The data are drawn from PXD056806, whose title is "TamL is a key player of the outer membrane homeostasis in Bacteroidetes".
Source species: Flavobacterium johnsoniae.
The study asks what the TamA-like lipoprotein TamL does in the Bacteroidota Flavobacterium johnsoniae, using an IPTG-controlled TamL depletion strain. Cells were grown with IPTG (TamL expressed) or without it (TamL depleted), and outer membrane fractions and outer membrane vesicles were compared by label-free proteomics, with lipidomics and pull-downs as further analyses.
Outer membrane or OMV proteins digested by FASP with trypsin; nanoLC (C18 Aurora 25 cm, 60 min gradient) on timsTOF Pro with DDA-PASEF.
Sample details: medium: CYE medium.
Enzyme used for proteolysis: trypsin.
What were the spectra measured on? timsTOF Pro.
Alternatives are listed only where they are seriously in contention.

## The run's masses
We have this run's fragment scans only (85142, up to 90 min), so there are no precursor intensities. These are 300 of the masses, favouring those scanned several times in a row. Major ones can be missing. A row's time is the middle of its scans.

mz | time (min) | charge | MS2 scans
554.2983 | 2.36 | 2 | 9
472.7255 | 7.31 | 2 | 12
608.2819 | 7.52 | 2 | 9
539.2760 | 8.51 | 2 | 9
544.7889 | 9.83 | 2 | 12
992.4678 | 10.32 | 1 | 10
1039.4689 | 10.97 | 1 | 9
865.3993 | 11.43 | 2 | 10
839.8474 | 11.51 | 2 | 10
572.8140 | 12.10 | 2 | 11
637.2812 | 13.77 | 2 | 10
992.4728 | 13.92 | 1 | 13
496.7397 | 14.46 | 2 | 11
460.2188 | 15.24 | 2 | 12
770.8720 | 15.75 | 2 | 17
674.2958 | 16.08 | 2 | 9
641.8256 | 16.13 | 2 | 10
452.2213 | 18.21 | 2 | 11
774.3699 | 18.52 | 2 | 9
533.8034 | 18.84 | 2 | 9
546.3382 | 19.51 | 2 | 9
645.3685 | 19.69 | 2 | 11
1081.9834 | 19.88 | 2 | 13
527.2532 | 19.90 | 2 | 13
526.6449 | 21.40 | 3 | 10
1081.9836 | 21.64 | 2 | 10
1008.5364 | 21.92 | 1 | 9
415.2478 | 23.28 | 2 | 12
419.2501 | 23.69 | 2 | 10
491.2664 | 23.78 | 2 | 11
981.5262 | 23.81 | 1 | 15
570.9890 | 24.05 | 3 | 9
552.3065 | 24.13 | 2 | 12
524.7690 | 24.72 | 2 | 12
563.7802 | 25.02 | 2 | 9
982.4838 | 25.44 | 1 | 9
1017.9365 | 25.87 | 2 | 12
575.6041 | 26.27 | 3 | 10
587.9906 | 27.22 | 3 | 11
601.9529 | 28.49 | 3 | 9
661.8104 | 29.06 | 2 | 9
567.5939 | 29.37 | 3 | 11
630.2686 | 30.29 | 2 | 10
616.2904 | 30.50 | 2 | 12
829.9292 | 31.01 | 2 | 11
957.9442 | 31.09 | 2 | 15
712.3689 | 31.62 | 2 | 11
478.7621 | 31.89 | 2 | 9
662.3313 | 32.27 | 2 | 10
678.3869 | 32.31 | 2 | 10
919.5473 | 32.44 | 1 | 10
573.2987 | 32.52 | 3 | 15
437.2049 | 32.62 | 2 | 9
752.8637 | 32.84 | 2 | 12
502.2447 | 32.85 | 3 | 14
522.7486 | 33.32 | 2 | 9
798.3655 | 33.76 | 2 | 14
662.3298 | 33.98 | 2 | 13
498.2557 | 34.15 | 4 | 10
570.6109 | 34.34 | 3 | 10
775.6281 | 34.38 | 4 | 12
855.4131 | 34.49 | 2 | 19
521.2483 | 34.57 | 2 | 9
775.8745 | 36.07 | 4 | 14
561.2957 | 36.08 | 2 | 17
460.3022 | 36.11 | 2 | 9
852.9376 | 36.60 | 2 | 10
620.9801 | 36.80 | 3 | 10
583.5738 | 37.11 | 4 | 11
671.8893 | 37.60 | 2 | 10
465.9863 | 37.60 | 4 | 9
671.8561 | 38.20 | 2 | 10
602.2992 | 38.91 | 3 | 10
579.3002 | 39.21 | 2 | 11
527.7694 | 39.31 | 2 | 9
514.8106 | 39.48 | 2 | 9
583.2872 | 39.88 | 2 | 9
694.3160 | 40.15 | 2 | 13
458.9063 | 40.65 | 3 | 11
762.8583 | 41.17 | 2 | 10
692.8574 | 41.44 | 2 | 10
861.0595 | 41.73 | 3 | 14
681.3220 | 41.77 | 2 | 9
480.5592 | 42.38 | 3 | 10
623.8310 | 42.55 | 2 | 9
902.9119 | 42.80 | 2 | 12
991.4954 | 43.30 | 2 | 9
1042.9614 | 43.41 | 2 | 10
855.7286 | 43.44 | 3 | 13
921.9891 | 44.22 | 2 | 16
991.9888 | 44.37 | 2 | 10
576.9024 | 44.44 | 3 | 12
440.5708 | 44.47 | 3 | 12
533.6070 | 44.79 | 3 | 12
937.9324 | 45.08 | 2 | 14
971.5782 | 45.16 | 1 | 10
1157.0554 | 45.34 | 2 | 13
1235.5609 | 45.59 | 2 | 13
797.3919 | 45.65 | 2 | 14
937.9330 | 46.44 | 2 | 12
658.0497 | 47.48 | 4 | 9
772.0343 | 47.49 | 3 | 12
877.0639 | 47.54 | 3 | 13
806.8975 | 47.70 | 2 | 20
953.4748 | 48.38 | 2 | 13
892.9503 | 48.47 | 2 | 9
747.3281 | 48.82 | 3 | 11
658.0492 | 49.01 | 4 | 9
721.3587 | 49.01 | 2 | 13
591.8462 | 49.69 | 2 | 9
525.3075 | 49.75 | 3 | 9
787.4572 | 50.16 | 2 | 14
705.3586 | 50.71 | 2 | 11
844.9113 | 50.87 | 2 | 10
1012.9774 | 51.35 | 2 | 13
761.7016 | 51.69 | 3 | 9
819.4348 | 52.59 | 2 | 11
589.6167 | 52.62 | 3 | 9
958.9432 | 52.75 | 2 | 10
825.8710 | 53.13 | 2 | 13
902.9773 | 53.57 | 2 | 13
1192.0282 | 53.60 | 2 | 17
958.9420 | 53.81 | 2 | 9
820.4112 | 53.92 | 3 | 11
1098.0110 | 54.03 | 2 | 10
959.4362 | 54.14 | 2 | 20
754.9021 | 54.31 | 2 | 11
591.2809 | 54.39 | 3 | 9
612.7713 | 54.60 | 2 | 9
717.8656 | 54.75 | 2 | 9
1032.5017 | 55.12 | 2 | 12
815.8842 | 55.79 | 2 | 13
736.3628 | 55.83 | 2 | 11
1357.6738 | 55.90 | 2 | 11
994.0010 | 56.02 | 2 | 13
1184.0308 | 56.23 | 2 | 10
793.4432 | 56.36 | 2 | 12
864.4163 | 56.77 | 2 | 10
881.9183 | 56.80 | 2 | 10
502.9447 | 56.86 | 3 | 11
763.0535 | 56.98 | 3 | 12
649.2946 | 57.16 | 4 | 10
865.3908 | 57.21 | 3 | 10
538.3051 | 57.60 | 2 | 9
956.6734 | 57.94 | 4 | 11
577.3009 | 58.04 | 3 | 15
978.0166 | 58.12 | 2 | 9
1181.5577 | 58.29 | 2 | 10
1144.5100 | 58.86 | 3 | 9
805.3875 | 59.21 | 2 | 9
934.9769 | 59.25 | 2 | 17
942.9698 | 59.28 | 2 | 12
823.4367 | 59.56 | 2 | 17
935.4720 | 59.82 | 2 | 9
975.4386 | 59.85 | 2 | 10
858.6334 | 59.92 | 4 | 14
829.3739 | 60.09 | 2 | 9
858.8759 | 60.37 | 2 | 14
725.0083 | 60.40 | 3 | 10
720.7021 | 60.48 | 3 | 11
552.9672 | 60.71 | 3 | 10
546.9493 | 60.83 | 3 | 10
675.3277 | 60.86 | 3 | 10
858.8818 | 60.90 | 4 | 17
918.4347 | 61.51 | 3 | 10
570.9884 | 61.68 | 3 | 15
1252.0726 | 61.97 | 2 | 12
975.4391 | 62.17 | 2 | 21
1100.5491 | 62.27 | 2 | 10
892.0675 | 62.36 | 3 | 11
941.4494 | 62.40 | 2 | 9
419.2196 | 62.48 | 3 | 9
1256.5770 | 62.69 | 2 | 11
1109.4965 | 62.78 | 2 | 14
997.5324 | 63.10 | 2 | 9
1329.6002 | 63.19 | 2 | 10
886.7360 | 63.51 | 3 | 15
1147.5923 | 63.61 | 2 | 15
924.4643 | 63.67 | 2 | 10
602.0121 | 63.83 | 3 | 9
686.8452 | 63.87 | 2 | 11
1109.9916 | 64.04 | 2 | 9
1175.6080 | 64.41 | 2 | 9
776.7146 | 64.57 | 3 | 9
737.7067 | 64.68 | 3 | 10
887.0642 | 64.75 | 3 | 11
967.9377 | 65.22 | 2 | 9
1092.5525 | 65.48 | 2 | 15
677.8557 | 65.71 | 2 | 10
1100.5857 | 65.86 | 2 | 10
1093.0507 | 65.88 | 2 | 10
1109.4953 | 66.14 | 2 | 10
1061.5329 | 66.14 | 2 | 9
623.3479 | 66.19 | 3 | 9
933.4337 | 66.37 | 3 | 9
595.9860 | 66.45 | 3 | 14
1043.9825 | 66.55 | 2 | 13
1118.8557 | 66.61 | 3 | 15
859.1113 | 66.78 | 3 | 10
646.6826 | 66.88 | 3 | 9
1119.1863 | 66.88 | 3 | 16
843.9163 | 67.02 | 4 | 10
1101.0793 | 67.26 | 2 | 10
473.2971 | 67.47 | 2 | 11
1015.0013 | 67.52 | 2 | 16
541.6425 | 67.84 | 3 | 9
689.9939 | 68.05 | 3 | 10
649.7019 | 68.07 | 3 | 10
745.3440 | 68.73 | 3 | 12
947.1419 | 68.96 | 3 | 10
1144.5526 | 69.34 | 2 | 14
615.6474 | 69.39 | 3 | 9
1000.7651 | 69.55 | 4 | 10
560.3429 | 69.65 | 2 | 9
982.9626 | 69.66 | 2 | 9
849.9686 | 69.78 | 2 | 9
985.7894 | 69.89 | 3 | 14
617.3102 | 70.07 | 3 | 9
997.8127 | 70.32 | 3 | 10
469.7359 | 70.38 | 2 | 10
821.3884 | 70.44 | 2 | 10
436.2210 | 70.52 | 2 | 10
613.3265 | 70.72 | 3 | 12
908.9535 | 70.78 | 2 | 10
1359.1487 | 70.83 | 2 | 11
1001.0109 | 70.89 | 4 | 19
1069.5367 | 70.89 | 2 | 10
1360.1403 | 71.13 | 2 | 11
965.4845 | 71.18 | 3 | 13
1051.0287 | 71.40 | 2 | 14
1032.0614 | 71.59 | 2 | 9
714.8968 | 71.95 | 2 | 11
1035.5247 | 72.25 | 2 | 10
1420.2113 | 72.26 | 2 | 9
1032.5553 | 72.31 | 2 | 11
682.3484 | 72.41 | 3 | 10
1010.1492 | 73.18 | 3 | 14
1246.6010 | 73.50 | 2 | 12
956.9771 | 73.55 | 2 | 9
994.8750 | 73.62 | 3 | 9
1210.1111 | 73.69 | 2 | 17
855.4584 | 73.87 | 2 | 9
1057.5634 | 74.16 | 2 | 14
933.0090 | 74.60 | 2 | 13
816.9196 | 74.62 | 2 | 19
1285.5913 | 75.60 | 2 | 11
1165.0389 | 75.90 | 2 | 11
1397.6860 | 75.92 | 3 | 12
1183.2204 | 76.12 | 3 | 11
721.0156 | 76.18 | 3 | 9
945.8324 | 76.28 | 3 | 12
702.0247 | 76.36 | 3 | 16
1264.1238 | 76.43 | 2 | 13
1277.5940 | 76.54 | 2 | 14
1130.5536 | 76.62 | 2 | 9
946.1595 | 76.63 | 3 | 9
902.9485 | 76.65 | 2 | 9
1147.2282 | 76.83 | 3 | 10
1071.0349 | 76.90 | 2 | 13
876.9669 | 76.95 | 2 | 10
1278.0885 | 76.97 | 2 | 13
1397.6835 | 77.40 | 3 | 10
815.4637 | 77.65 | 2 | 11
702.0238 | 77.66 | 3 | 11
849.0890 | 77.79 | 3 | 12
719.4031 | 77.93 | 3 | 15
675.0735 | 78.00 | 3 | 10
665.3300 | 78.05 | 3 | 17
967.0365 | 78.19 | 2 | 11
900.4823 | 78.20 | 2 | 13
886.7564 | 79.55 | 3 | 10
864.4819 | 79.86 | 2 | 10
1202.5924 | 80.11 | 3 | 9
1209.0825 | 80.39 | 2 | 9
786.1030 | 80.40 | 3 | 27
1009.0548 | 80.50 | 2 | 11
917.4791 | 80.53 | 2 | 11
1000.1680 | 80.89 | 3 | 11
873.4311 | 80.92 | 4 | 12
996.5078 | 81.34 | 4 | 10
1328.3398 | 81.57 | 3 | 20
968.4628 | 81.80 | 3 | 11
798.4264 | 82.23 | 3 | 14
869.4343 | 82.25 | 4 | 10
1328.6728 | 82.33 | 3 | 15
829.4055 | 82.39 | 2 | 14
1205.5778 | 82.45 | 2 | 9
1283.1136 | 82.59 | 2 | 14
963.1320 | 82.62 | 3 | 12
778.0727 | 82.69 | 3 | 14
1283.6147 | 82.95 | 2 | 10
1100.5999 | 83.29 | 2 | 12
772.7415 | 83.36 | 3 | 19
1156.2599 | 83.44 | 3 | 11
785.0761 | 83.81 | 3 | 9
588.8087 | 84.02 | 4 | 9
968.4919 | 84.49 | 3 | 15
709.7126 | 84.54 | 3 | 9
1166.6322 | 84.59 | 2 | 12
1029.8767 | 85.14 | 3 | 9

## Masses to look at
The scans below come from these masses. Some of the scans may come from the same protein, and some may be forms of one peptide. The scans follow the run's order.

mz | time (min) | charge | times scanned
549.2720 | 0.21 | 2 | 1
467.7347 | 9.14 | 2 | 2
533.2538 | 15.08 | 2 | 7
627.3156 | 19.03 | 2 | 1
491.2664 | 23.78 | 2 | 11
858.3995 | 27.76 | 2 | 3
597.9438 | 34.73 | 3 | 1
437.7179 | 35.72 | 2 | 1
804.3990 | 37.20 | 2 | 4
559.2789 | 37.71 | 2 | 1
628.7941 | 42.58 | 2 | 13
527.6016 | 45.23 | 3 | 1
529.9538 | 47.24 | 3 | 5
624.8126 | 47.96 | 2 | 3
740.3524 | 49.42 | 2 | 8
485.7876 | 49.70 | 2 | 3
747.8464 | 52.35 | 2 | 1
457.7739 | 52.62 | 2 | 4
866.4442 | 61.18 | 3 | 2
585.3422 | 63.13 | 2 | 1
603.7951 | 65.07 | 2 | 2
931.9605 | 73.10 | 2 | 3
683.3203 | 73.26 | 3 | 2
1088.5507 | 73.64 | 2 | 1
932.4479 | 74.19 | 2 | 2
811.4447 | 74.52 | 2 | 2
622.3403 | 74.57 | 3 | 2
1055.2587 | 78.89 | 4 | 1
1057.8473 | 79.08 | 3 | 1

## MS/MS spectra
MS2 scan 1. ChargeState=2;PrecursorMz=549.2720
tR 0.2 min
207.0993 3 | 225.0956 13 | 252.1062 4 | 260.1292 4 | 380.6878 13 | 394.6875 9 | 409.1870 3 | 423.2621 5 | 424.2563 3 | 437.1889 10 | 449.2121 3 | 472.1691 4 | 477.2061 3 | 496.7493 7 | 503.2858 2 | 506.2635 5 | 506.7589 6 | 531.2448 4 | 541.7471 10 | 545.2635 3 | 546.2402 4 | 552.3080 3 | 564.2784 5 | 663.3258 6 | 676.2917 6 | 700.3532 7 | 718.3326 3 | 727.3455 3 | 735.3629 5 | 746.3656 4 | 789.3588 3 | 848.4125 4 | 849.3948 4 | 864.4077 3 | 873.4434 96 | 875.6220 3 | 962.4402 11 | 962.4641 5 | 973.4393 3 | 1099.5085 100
Suggested sequence: SHPSHELYK
Posterior probability: 0.99
Other contenders: none
Peak annotations:
b2+: 225.0956
b7++: 394.6875
b4+: 409.1870
y3+: 423.2621
y8-H2O++: 496.7493
b5+: 546.2402
y4+: 552.3080
int. PSHEL: 564.2784
int. PSHELY: 727.3455
y7+: 873.4434

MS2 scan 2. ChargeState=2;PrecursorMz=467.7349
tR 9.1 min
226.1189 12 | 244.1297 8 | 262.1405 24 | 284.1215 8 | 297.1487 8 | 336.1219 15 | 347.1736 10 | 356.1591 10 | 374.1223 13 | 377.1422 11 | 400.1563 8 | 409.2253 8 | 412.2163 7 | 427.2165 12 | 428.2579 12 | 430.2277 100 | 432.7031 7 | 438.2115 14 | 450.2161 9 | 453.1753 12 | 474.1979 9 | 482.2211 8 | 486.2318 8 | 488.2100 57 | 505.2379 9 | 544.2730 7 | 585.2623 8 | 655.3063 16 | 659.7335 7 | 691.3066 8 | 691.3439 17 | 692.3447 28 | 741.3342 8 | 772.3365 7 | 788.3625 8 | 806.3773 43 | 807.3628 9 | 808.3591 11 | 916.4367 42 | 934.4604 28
Suggested sequence: KDFNPADK
Posterior probability: 0.99
Other contenders: none
Peak annotations:
b2-H2O+: 226.1189
b2+: 244.1297
y2+: 262.1405
y4-H2O+: 412.2163
y4+: 430.2277
int. DFNP: 474.1979
b4-NH3+: 488.2100
b4+: 505.2379
y5+: 544.2730
b5-NH3+: 585.2623
y6+: 691.3439
b7+: 788.3625
y7+: 806.3773
prec+: 934.4604

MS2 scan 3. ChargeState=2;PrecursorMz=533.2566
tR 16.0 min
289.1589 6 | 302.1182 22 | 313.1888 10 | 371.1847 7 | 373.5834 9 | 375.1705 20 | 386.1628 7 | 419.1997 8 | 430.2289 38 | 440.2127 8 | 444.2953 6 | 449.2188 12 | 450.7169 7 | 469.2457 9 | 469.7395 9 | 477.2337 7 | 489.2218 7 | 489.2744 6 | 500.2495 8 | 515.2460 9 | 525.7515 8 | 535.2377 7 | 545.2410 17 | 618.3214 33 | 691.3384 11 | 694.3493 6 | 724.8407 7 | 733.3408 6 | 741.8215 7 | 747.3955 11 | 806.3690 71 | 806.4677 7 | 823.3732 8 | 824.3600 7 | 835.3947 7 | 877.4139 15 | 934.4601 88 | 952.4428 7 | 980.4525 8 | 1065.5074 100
Compared with scan 2, the neutral mass is about 131.04 Da heavier. The peaks in common include that scan's y4+, y6+ and y7+. Moved by the same mass: that scan's b2+ to 375.1705 (b3+ here).
Suggested sequence: MKDFNPADK
Posterior probability: 0.99
Other contenders: none
Peak annotations:
b3+: 375.1705
y4+: 430.2289
y6+: 691.3384
b6+: 733.3408
y7+: 806.3690
y8+: 934.4601
prec+: 1065.5074

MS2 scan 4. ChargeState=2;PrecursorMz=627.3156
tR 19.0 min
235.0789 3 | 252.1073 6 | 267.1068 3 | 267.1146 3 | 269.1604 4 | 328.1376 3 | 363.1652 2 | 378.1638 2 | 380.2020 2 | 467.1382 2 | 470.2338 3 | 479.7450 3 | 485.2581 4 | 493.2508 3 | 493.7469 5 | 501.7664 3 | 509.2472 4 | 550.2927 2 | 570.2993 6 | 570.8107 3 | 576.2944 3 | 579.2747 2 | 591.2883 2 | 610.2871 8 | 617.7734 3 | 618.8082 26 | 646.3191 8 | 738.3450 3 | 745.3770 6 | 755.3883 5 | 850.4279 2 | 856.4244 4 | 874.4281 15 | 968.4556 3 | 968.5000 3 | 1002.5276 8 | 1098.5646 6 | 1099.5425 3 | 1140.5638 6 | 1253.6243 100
Suggested sequence: NHKEVFTEIH
Posterior probability: 0.99
Other contenders: none
Peak annotations:
b2-NH3+: 235.0789
b2+: 252.1073
y2+: 269.1604
int. FTE: 378.1638
b3+: 380.2020
y8-NH3++: 493.2508
y8++: 501.7664
b4+: 509.2472
y9++: 570.2993
b5-NH3+: 591.2883
prec-NH3++: 618.8082
y5+: 646.3191
b6-NH3+: 738.3450
y6+: 745.3770
b6+: 755.3883
b7+: 856.4244
y7+: 874.4281
b8-NH3+: 968.4556
y8+: 1002.5276
b9+: 1098.5646
prec+: 1253.6243

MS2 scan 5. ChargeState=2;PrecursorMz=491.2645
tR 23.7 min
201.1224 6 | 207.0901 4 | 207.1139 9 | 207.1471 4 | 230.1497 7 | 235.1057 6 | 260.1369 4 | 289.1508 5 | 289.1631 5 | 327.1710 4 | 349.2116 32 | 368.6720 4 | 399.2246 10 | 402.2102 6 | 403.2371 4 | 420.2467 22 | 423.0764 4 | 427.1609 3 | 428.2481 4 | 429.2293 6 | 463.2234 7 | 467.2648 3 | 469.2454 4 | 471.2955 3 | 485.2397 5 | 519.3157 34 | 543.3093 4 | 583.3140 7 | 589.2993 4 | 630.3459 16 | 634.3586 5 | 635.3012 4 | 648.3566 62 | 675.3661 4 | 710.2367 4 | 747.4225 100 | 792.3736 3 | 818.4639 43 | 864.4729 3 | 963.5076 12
Suggested sequence: YAVEVATTK
Posterior probability: 0.99
Other contenders: none
Peak annotations:
a2+: 207.1139
y2-H2O+: 230.1497
b2+: 235.1057
y3+: 349.2116
int. AVEV: 399.2246
y4+: 420.2467
b4+: 463.2234
y5+: 519.3157
y6-H2O+: 630.3459
y6+: 648.3566
y7+: 747.4225
y8+: 818.4639

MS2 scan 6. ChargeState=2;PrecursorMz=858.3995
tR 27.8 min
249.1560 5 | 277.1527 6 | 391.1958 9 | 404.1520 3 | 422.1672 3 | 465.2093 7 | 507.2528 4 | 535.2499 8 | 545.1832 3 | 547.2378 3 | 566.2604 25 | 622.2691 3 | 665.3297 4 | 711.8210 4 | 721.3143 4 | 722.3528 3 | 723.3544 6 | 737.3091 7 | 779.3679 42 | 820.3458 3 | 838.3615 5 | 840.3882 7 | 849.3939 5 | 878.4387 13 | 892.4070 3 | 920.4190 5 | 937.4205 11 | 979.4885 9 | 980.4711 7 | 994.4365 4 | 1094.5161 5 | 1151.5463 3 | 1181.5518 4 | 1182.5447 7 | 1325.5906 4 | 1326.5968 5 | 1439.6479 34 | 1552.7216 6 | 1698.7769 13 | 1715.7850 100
Suggested sequence: YINGSSDTVGGVTC[Carbamidomethyl]ASK
Posterior probability: 0.99
Other contenders: none
Peak annotations:
a2+: 249.1560
b2+: 277.1527
b3+: 391.1958
y4+: 465.2093
a5+: 507.2528
b5+: 535.2499
y5+: 566.2604
y6+: 665.3297
y15-NH3++: 711.8210
y7+: 722.3528
b7+: 737.3091
y8+: 779.3679
b8-H2O+: 820.3458
b8+: 838.3615
prec-H2O++: 849.3939
y9+: 878.4387
b9+: 937.4205
y10+: 979.4885
b10+: 994.4365
y11+: 1094.5161
y12+: 1181.5518
y14+: 1325.5906
y14+ M+1: 1326.5968
y15+: 1439.6479
y16+: 1552.7216
prec+: 1715.7850

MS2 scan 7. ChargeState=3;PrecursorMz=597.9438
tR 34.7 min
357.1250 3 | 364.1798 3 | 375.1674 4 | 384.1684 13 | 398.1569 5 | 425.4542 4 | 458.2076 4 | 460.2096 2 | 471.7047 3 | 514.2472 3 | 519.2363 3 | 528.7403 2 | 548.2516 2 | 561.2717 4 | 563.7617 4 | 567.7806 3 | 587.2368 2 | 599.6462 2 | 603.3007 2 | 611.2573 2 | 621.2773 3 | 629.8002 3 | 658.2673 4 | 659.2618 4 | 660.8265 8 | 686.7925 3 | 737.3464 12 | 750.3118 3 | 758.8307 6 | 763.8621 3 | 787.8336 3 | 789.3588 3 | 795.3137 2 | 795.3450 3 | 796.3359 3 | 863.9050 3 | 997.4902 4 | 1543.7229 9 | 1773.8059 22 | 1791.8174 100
Suggested sequence: [Gln->pyro-Glu]-QHSHNAHFLADQFEK
Posterior probability: 0.99
Other contenders: none
Peak annotations:
b8++: 471.7047
b9-H2O++: 519.2363
b10++: 563.7617
y9++: 567.7806
b5+: 587.2368
y10++: 603.3007
b11++: 621.2773
b6+: 658.2673
y6+: 737.3464
b13-NH3++: 750.3118
b13++: 758.8307
y13-NH3++: 763.8621
b7+: 795.3137
y8+: 997.4902
y13+: 1543.7229
prec+: 1791.8174

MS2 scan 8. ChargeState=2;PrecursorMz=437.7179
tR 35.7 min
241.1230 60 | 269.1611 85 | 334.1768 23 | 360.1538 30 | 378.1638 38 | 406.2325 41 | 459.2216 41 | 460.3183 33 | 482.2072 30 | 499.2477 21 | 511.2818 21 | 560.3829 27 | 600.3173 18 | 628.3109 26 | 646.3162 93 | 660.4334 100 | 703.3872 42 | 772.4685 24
Suggested sequence: EVFTEIH
Posterior probability: 0.98
Other contenders: none
Peak annotations:
y4-H2O++: 241.1230
y2+: 269.1611
int. FTE-H2O: 360.1538
int. FTE: 378.1638
b4-H2O+: 459.2216
y4+: 499.2477
y5-H2O+: 628.3109
y5+: 646.3162

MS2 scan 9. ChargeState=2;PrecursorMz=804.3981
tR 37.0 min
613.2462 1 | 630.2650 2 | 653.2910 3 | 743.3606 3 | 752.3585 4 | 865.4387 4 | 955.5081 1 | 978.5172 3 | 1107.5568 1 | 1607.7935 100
Suggested sequence: KDADAEIIVGGNYDK
Posterior probability: 0.90
Other contenders: none
Peak annotations:
b6-NH3+: 613.2462
b6+: 630.2650
y6+: 653.2910
b7+: 743.3606
y7+: 752.3585
y8+: 865.4387
b9+: 955.5081
y9+: 978.5172
y10+: 1107.5568
prec+: 1607.7935

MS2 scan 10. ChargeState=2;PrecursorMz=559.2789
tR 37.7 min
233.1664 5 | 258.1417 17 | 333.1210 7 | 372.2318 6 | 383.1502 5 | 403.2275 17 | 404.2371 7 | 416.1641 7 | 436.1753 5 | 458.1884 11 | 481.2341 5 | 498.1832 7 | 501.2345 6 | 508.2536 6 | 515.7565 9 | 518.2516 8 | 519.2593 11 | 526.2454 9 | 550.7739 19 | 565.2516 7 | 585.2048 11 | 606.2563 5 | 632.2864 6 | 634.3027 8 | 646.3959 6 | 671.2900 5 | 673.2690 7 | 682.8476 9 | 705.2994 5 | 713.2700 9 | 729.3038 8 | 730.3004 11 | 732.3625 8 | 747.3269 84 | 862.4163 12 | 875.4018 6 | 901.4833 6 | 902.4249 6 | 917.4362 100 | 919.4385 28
Suggested sequence: SIGLDNDIDR
Posterior probability: 0.99
Other contenders: none
Peak annotations:
b3+: 258.1417
y3+: 403.2275
y4-NH3+: 501.2345
y9++: 515.7565
y4+: 518.2516
y5+: 632.2864
y6-H2O+: 729.3038
y6-NH3+: 730.3004
y6+: 747.3269
y8+: 917.4362

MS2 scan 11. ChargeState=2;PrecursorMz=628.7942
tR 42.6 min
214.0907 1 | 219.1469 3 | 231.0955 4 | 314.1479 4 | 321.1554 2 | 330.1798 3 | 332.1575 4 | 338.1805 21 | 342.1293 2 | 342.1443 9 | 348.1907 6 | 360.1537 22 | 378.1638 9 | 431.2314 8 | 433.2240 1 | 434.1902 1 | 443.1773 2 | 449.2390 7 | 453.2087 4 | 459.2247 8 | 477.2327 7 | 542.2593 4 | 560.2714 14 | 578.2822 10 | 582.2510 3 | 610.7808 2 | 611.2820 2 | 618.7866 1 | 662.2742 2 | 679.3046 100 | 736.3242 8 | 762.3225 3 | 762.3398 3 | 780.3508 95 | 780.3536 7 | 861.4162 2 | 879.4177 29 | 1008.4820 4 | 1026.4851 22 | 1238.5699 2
Suggested sequence: ETFVTPEDYR
Posterior probability: 0.99
Other contenders: none
Peak annotations:
b2+: 231.0955
y2-NH3+: 321.1554
int. TFV-H2O: 330.1798
y2+: 338.1805
int. PED: 342.1293
int. TFV: 348.1907
b3-H2O+: 360.1537
b3+: 378.1638
int. TPED: 443.1773
a4+: 449.2390
y3+: 453.2087
b4-H2O+: 459.2247
b4+: 477.2327
b5-H2O+: 560.2714
b5+: 578.2822
y4+: 582.2510
y5-NH3+: 662.2742
y5+: 679.3046
y6-H2O+: 762.3398
y6+: 780.3536
y7-H2O+: 861.4162
y7+: 879.4177
y8-H2O+: 1008.4820
y8+: 1026.4851

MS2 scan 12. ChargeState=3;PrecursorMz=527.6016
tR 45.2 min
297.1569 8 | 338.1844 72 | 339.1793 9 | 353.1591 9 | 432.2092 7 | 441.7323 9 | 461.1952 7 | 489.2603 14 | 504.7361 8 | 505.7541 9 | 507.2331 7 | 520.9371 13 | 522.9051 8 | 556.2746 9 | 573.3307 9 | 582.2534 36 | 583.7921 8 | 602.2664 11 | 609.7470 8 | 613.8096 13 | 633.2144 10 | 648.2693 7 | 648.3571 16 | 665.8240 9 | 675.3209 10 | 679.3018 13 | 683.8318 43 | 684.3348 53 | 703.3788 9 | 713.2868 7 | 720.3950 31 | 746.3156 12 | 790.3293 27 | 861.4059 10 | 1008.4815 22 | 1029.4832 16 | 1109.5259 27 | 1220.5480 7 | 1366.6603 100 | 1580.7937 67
Against scan 11, the neutral mass is about 324.21 Da heavier. Recurring here: scan 11's y2+, y4+ and y5+.
Suggested sequence: TIKETFVT[Dehydrated]PEDYR
Posterior probability: 0.85
Other contenders: none
Peak annotations:
y2+: 338.1844
y8++: 504.7361
b5+: 573.3307
y4+: 582.2534
b11-NH3++: 613.8096
y11-NH3++: 675.3209
y5+: 679.3018
y11++: 683.8318
y11++ M+1: 684.3348
b6-NH3+: 703.3788
b6+: 720.3950
y7+: 861.4059
y8+: 1008.4815
y9+: 1109.5259
y10-H2O+: 1220.5480
y11+: 1366.6603
prec+: 1580.7937

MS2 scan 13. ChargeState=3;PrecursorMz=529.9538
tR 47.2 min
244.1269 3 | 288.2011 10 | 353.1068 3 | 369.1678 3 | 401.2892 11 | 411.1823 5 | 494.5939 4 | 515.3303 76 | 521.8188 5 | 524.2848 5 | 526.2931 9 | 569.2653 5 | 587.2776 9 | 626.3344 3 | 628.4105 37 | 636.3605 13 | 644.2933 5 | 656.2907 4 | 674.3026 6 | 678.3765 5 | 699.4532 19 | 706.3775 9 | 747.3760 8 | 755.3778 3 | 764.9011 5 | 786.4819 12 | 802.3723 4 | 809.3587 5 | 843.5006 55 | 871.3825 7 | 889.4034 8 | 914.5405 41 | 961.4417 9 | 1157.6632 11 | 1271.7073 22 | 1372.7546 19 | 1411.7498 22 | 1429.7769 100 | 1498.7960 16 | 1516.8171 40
Suggested sequence: ASGTNDKAGSALNLLR
Posterior probability: 0.99
Other contenders: none
Peak annotations:
int. DK: 244.1269
y2+: 288.2011
y3+: 401.2892
y4+: 515.3303
y10++: 521.8188
prec-NH3+++: 524.2848
y5+: 628.4105
y12++: 636.3605
b7-H2O+: 656.2907
b7+: 674.3026
y13-NH3++: 678.3765
y6+: 699.4532
y14-H2O++: 706.3775
y7+: 786.4819
b9+: 802.3723
y8+: 843.5006
b10-H2O+: 871.3825
b10+: 889.4034
y9+: 914.5405
y11+: 1157.6632
y12+: 1271.7073
y13+: 1372.7546
y14-H2O+: 1411.7498
y14+: 1429.7769
y15-H2O+: 1498.7960
y15+: 1516.8171

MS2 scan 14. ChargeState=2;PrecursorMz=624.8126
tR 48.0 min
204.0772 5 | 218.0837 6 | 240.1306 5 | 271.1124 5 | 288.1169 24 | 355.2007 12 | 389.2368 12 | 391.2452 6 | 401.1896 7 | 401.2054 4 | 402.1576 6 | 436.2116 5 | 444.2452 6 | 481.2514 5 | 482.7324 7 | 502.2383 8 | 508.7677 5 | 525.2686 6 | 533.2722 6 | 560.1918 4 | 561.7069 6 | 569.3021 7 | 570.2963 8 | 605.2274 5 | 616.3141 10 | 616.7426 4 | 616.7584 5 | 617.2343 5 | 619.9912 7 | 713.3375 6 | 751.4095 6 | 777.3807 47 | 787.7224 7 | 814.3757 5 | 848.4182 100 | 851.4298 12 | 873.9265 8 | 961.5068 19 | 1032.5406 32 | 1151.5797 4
Suggested sequence: TDAIAC[Carbamidomethyl]EVLEK
Posterior probability: 0.99
Other contenders: none
Peak annotations:
b3+: 288.1169
y3+: 389.2368
b4+: 401.2054
y8++: 481.2514
y6+: 777.3807
y7+: 848.4182
y8+: 961.5068
y9+: 1032.5406

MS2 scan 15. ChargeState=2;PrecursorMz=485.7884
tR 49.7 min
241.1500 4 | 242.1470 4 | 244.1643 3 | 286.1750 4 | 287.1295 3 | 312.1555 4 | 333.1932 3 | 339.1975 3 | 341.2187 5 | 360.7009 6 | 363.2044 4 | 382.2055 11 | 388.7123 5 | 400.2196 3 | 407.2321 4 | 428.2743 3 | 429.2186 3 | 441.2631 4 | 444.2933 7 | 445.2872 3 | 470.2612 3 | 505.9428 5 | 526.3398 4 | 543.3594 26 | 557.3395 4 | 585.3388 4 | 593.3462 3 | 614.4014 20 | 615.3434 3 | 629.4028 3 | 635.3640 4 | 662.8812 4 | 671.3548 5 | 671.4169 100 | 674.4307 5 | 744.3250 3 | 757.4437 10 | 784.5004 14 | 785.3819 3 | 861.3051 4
Suggested sequence: GEIGAVVLGR
Posterior probability: 0.99
Other contenders: none
Peak annotations:
int. IGA: 242.1470
int. IGAV: 341.2187
y4+: 444.2933
y5+: 543.3594
y6+: 614.4014
y7+: 671.4169
y8+: 784.5004

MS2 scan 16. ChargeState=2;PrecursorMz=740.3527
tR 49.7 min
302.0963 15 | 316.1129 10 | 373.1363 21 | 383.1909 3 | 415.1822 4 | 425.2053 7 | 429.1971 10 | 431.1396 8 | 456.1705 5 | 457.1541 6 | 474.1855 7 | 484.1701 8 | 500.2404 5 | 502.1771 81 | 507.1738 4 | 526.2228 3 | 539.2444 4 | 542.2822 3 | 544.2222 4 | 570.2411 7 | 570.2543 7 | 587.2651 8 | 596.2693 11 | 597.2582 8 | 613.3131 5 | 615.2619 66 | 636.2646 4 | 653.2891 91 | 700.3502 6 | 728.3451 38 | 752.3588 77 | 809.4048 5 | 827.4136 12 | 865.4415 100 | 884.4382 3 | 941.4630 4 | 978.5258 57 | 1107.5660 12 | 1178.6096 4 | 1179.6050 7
Relative to scan 9, the neutral mass is about 128.09 Da lighter. The peaks in common include that scan's y6+, y7+, y8+, y9+ and y10+. Moved by the same mass: that scan's b6+ to 502.1771 (b5+ here), b7+ to 615.2619 (b6+ here), b9+ to 827.4136 (b8+ here).
Suggested sequence: DADAEIIVGGNYDK
Posterior probability: 0.99
Other contenders: none
Peak annotations:
b3+: 302.0963
int. DAE: 316.1129
b4+: 373.1363
y3+: 425.2053
int. DAEI: 429.1971
a5+: 474.1855
b5-H2O+: 484.1701
b5+: 502.1771
y4+: 539.2444
a6+: 587.2651
y5+: 596.2693
b6-H2O+: 597.2582
b6+: 615.2619
y6-NH3+: 636.2646
y6+: 653.2891
a7+: 700.3502
b7+: 728.3451
y7+: 752.3588
b8-H2O+: 809.4048
b8+: 827.4136
y8+: 865.4415
b9+: 884.4382
b10+: 941.4630
y9+: 978.5258
y10+: 1107.5660
y11+: 1178.6096

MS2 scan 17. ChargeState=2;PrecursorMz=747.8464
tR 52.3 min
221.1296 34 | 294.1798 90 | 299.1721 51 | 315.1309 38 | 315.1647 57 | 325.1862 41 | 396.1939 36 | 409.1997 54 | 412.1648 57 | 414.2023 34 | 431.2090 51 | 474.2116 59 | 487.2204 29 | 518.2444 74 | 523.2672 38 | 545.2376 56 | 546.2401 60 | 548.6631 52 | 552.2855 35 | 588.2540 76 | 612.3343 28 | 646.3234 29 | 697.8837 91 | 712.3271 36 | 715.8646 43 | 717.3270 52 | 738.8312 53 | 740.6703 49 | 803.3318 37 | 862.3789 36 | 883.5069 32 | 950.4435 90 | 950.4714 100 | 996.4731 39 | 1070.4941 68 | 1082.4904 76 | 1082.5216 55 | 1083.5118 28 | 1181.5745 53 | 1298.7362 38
Suggested sequence: AGADVMAENNIDFK
Posterior probability: 0.90
Other contenders: none
Peak annotations:
y2+: 294.1798
b4+: 315.1309
b5-H2O+: 396.1939
b5+: 414.2023
y7-H2O++: 431.2090
b6+: 545.2376
y13++: 712.3271
prec-H2O++: 738.8312
y7-NH3+: 862.3789
y8+: 950.4714

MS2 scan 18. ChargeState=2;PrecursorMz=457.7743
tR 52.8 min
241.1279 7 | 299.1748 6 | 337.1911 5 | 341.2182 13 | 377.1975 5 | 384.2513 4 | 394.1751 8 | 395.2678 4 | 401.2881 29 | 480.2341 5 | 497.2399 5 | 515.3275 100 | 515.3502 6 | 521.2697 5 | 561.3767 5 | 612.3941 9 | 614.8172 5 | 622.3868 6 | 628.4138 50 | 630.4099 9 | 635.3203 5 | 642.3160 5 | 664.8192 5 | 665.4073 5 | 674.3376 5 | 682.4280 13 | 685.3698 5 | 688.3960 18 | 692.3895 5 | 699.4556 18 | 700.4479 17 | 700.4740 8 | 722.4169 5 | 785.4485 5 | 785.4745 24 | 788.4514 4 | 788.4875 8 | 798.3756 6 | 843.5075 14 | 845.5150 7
Against scan 13, this peptide measures about 673.31 Da lighter. Recurring here: scan 13's y3+, y4+, y5+, y6+ and y8+.
Suggested sequence: AGSALNLLR
Posterior probability: 0.99
Other contenders: none
Peak annotations:
int. ALN: 299.1748
int. LNL: 341.2182
y3+: 401.2881
b6-NH3+: 497.2399
y4+: 515.3275
y5+: 628.4138
y6-NH3+: 682.4280
y6+: 699.4556
b8-H2O+: 722.4169
y8+: 843.5075

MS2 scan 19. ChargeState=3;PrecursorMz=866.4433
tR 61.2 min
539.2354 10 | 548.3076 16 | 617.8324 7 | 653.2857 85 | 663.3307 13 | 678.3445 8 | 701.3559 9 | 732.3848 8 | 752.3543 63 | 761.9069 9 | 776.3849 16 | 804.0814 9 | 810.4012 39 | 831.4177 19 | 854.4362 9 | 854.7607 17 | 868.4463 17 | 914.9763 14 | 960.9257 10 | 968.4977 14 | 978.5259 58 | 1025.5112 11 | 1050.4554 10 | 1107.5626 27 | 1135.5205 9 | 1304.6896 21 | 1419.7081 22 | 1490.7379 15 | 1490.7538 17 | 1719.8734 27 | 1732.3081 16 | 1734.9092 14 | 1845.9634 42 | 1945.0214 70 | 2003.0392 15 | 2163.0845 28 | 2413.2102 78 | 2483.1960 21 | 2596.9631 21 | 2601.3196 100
Compared with scan 9, this peptide measures about 989.53 Da heavier. Recurring here: that scan's y6+, y7+, y9+ and y10+. Shifted by that mass: scan 9's b9+ to 1945.0214 (b18+ here).
Suggested sequence: LASYIDQAKKDADAEIIVGGNYDK
Posterior probability: 0.99
Other contenders: none
Peak annotations:
y4+: 539.2354
b5+: 548.3076
y6+: 653.2857
b6+: 663.3307
b13-H2O++: 701.3559
y7+: 752.3543
b15++: 810.4012
y16++: 868.4463
b17-NH3++: 914.9763
y9+: 978.5259
y19++: 1025.5112
y10+: 1107.5626
b12+: 1304.6896
b13+: 1419.7081
b14+: 1490.7538
b17+: 1845.9634
b18+: 1945.0214
y20+: 2163.0845
y22+: 2413.2102

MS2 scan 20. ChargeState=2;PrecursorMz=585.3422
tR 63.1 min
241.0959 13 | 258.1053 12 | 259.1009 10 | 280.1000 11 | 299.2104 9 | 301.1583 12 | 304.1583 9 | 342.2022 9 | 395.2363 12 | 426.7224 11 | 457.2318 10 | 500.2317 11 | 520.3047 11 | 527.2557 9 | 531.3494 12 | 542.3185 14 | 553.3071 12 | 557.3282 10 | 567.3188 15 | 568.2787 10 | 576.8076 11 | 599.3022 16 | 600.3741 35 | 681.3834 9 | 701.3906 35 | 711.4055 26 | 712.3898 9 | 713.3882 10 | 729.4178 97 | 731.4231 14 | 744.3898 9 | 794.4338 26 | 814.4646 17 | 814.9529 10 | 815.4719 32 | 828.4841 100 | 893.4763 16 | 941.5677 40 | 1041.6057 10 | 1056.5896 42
Suggested sequence: LDIVEAAITPK
Posterior probability: 0.99
Other contenders: none
Peak annotations:
b3+: 342.2022
int. DIVE: 457.2318
y6+: 600.3741
y7-H2O+: 711.4055
b7+: 712.3898
y7+: 729.4178
y8+: 828.4841
y9+: 941.5677
y10+: 1056.5896

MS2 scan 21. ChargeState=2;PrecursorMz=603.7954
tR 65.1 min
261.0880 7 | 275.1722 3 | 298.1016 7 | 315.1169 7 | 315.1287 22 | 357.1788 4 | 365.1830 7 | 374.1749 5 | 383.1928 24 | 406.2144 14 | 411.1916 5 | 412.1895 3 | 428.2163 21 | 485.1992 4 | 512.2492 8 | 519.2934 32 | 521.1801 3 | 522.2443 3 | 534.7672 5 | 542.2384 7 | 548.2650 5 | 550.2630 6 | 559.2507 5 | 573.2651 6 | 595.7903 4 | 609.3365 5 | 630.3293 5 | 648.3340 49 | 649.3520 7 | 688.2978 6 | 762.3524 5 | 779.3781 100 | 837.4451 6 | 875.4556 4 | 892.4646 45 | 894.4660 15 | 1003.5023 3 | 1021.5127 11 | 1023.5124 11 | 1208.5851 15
Suggested sequence: ANELMELMQK
Posterior probability: 0.99
Other contenders: none
Peak annotations:
y2+: 275.1722
b3-NH3+: 298.1016
b3+: 315.1287
int. NEL: 357.1788
int. ELM: 374.1749
y3+: 406.2144
b4-NH3+: 411.1916
b4+: 428.2163
y4+: 519.2934
b5-NH3+: 542.2384
b5+: 559.2507
y5-H2O+: 630.3293
y5+: 648.3340
b6+: 688.2978
y6-NH3+: 762.3524
y6+: 779.3781
y7+: 892.4646
y8-H2O+: 1003.5023
y8+: 1021.5127

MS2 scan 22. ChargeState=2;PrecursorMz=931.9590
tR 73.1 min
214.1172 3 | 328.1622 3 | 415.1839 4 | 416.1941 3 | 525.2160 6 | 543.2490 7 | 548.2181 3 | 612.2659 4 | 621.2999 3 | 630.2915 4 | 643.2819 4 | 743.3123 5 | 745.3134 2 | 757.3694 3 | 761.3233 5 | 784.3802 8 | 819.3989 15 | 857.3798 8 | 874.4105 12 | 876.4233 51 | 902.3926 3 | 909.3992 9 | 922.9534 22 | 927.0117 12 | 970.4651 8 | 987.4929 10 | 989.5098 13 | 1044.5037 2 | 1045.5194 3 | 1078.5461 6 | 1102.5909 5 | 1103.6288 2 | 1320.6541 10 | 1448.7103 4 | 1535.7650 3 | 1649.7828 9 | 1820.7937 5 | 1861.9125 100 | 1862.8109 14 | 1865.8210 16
Suggested sequence: NVNSGASMLLGPTMDSLR
Posterior probability: 0.99
Other contenders: none
Peak annotations:
b2+: 214.1172
b3+: 328.1622
b6+: 543.2490
b7-H2O+: 612.2659
y5+: 621.2999
b7+: 630.2915
b8-H2O+: 743.3123
b8+: 761.3233
y7+: 819.3989
b9-NH3+: 857.3798
b9+: 874.4105
y8+: 876.4233
prec-H2O++: 922.9534
b10-NH3+: 970.4651
b10+: 987.4929
y9+: 989.5098
b11+: 1044.5037
y10+: 1102.5909
y12+: 1320.6541
y14+: 1448.7103
y15+: 1535.7650
y16+: 1649.7828

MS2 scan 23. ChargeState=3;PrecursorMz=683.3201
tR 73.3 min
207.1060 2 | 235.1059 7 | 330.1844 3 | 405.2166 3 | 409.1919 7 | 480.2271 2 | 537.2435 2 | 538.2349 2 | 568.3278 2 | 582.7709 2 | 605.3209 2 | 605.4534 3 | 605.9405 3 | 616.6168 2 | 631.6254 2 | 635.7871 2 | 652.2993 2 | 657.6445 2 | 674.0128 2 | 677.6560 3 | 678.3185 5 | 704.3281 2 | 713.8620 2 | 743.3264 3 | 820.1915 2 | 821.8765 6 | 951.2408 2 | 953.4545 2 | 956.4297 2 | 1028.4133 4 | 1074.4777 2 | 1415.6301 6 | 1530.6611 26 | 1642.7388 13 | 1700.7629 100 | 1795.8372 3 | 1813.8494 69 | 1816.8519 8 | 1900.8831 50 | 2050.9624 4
Suggested sequence: FSIGLDNDIDRTYEMMK
Posterior probability: 0.99
Other contenders: none
Peak annotations:
b2+: 235.1059
b3-H2O+: 330.1844
b4+: 405.2166
y3+: 409.1919
y8++: 537.2435
y4+: 538.2349
prec-NH3+++: 677.6560
y11+: 1415.6301
y12+: 1530.6611
y14+: 1700.7629
y15-H2O+: 1795.8372
y15+: 1813.8494
y16+: 1900.8831

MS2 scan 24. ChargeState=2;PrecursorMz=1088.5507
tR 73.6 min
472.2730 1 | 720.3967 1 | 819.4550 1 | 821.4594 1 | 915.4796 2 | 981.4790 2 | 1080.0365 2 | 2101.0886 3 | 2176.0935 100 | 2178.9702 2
Suggested sequence: TIKETFVTPEDYRYPFLG
Posterior probability: 0.90
Other contenders: none
Peak annotations:
b4+: 472.2730
b6+: 720.3967
b7+: 819.4550
y7+: 915.4796
y16++: 981.4790
prec-NH3++: 1080.0365
b17+: 2101.0886
prec+: 2176.0935

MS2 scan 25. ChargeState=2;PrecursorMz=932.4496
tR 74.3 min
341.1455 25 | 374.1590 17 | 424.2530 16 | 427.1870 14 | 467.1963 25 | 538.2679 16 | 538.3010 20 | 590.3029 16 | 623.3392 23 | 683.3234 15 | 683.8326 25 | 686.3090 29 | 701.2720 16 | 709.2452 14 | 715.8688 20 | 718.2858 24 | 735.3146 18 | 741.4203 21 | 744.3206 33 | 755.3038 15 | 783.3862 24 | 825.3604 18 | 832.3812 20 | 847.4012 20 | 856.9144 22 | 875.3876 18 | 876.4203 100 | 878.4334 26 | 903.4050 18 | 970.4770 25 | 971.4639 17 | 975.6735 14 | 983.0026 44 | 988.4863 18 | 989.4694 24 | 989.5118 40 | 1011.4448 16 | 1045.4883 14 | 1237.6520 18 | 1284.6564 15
Suggested sequence: N[Deamidated]VNSGASMLLGPTMDSLR
Posterior probability: 0.30
Other contenders: NVN[Deamidated]SGASMLLGPTMDSLR, 0.15
Peak annotations (top candidate):
y14-H2O++: 715.8688
b9+: 875.3876
y8+: 876.4203
b10-H2O+: 970.4770
b10-NH3+: 971.4639
b10+: 988.4863
y9+: 989.5118
b11+: 1045.4883

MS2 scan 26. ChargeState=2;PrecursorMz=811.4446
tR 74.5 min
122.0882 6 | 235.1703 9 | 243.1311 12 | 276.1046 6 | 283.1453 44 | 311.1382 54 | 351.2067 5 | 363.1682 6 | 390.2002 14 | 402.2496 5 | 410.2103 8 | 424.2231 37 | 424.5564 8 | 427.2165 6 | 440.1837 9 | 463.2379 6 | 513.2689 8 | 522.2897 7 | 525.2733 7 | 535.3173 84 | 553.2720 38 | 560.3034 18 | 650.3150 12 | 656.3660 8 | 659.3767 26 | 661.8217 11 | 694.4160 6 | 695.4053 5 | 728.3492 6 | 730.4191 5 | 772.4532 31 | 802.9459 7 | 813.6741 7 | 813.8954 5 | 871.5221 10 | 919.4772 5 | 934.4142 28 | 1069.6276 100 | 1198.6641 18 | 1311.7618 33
Suggested sequence: YFIEPTVIVTTNPK
Posterior probability: 0.99
Other contenders: none
Peak annotations:
a2+: 283.1453
b2+: 311.1382
int. FIE: 390.2002
b3+: 424.2231
int. EPTV: 427.2165
a4+: 525.2733
y10++: 535.3173
b4+: 553.2720
y5+: 560.3034
b5+: 650.3150
y6+: 659.3767
y7+: 772.4532
prec-NH3++: 802.9459
y8+: 871.5221
y10+: 1069.6276
y11+: 1198.6641
y12+: 1311.7618

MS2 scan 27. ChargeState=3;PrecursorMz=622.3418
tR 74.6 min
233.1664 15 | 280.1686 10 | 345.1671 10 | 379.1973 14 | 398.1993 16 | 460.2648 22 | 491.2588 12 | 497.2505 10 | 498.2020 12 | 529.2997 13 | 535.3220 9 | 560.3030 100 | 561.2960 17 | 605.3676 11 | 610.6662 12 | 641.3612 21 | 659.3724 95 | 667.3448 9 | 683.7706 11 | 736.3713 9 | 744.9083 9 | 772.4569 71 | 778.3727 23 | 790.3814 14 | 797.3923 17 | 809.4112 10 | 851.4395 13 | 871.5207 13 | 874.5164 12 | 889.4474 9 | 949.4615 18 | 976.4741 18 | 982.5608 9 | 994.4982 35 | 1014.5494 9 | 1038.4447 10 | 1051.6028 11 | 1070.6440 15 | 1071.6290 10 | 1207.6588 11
Compared with scan 26, this peptide measures about 243.13 Da heavier. Recurring here: scan 26's y5+, y6+, y7+, y8+ and y10++. Moved by the same mass: scan 26's b3+ to 667.3448 (b6+ here).
Suggested sequence: SVGYFIEPTVIVTTNPK
Posterior probability: 0.90
Other contenders: none
Peak annotations:
y10++: 535.3220
y5+: 560.3030
y6-H2O+: 641.3612
y6+: 659.3724
b6+: 667.3448
y7+: 772.4569
b7-H2O+: 778.3727
y8+: 871.5207
b9-H2O+: 976.4741
b9+: 994.4982

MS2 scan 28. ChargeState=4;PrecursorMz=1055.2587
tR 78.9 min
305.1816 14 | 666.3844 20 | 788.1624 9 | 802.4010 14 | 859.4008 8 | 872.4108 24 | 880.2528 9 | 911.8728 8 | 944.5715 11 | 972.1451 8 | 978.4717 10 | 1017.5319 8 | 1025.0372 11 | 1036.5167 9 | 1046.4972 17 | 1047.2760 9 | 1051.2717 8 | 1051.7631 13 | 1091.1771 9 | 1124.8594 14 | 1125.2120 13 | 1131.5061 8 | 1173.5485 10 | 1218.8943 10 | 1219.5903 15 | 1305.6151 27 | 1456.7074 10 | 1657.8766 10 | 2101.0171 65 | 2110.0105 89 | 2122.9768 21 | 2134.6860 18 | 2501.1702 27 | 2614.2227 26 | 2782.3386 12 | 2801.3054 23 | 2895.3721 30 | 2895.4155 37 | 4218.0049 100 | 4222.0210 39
Suggested sequence: MKDFNPADKIQDLQYFGEFGGVNPSISDSSTYTFLSAK
Posterior probability: 0.60
Other contenders: none
Peak annotations:
y3+: 305.1816
y6+: 666.3844
y15++: 802.4010
b23+++: 872.4108
y9+: 1017.5319
y11+: 1219.5903
b26++: 1456.7074
b18-H2O+: 2122.9768
b22+: 2501.1702
b26-NH3+: 2895.3721
prec+: 4218.0049

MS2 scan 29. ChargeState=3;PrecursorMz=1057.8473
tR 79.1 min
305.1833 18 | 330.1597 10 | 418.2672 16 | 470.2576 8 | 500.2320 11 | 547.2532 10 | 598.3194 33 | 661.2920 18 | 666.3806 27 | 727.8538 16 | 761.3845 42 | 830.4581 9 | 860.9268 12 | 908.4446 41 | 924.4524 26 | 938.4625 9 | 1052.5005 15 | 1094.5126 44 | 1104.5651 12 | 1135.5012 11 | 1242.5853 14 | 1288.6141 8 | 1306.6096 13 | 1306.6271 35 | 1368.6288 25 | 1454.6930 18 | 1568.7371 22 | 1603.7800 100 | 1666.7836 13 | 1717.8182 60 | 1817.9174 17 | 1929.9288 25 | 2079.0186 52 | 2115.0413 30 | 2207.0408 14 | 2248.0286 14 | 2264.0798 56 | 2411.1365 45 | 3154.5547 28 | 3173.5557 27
Suggested sequence: IQDLQYFGEFGGVNPSISDSSTYTFLSAK
Posterior probability: 0.90
Other contenders: none
Peak annotations:
y3+: 305.1833
y4+: 418.2672
b4+: 470.2576
int. PSISD: 500.2320
b5+: 598.3194
y6+: 666.3806
b6+: 761.3845
b7+: 908.4446
b9+: 1094.5126
y10+: 1104.5651
y12-H2O+: 1288.6141
y12+: 1306.6096
b13+: 1454.6930
b14+: 1568.7371
y15+: 1603.7800
y16+: 1717.8182
y21+: 2207.0408
y22+: 2264.0798
y23+: 2411.1365

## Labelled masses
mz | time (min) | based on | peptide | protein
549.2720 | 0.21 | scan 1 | SHPSHELYK | Cystathionine gamma-synthase (A5FI08)
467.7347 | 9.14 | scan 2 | KDFNPADK | Cystathionine gamma-synthase (A5FI08)
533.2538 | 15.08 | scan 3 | MKDFNPADK | Cystathionine gamma-synthase (A5FI08)
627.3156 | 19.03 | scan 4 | NHKEVFTEIH | Cystathionine gamma-synthase (A5FI08)
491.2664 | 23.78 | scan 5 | YAVEVATTK | L-glutamate gamma-semialdehyde dehydrogenase (A0A1M5FX64)
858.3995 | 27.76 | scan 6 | YINGSSDTVGGVTC[Carbamidomethyl]ASK | Cystathionine gamma-synthase (A5FI08)
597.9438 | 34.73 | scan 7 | [Gln->pyro-Glu]-QHSHNAHFLADQFEK | Cystathionine gamma-synthase (A5FI08)
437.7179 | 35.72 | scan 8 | EVFTEIH | Cystathionine gamma-synthase (A5FI08)
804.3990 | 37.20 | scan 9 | KDADAEIIVGGNYDK | L-glutamate gamma-semialdehyde dehydrogenase (A0A1M5FX64)
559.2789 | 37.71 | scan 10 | SIGLDNDIDR | Cystathionine gamma-synthase (A5FI08)
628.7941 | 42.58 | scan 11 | ETFVTPEDYR | L-glutamate gamma-semialdehyde dehydrogenase (A0A1M5FX64)
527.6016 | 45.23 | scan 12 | TIKETFVT[Dehydrated]PEDYR | L-glutamate gamma-semialdehyde dehydrogenase (A0A1M5FX64)
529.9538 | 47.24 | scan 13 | ASGTNDKAGSALNLLR | L-glutamate gamma-semialdehyde dehydrogenase (A0A1M5FX64)
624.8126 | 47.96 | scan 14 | TDAIAC[Carbamidomethyl]EVLEK | hutU
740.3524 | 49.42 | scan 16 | DADAEIIVGGNYDK | L-glutamate gamma-semialdehyde dehydrogenase (A0A1M5FX64)
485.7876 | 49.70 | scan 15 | GEIGAVVLGR | hutU
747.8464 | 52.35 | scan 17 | AGADVMAENNIDFK | hutU
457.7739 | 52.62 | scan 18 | AGSALNLLR | L-glutamate gamma-semialdehyde dehydrogenase (A0A1M5FX64)
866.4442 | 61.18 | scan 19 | LASYIDQAKKDADAEIIVGGNYDK | L-glutamate gamma-semialdehyde dehydrogenase (A0A1M5FX64)
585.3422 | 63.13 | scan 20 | LDIVEAAITPK | Cystathionine gamma-synthase (A5FI08)
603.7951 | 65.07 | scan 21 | ANELMELMQK | Cystathionine gamma-synthase (A5FI08)
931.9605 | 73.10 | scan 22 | NVNSGASMLLGPTMDSLR | Cystathionine gamma-synthase (A5FI08)
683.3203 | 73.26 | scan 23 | FSIGLDNDIDRTYEMMK | Cystathionine gamma-synthase (A5FI08)
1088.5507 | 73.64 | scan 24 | TIKETFVTPEDYRYPFLG | L-glutamate gamma-semialdehyde dehydrogenase (A0A1M5FX64)
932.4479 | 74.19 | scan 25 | N[Deamidated]VNSGASMLLGPTMDSLR (only a guess) | Cystathionine gamma-synthase (A5FI08), if the peptide is right
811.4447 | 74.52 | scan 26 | YFIEPTVIVTTNPK | L-glutamate gamma-semialdehyde dehydrogenase (A0A1M5FX64)
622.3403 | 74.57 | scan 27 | SVGYFIEPTVIVTTNPK | L-glutamate gamma-semialdehyde dehydrogenase (A0A1M5FX64)
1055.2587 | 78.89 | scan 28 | MKDFNPADKIQDLQYFGEFGGVNPSISDSSTYTFLSAK (uncertain) | Cystathionine gamma-synthase (A5FI08), if the peptide is right
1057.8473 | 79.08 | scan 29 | IQDLQYFGEFGGVNPSISDSSTYTFLSAK | Cystathionine gamma-synthase (A5FI08)

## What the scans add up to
- Scans 1, 2, 3, 4, 6, 7, 8, 10, 20, 21, 22, 23 and 29: 13 peptides of Cystathionine gamma-synthase (Fjoh_2131, A5FI08). These scans cover residues 1-38, 135-145, 206-222, 230-247, 264-278, 290-298, 321-330, 375-391 and 405-414 of its 414 residues. Scans 25 and 28 may belong here too.
- Scans 5, 9, 11, 12, 13, 16, 18, 19, 24, 26 and 27: 11 peptides of L-glutamate gamma-semialdehyde dehydrogenase (SAMN05444388_101152, A0A1M5FX64). These scans cover residues 378-418, 466-474, 503-518 and 524-541 of its 541 residues.
- Scans 14, 15 and 17: 3 peptides of Urocanate hydratase (hutU, A5FIN3). These scans cover residues 406-419, 455-465 and 523-532 of its 658 residues.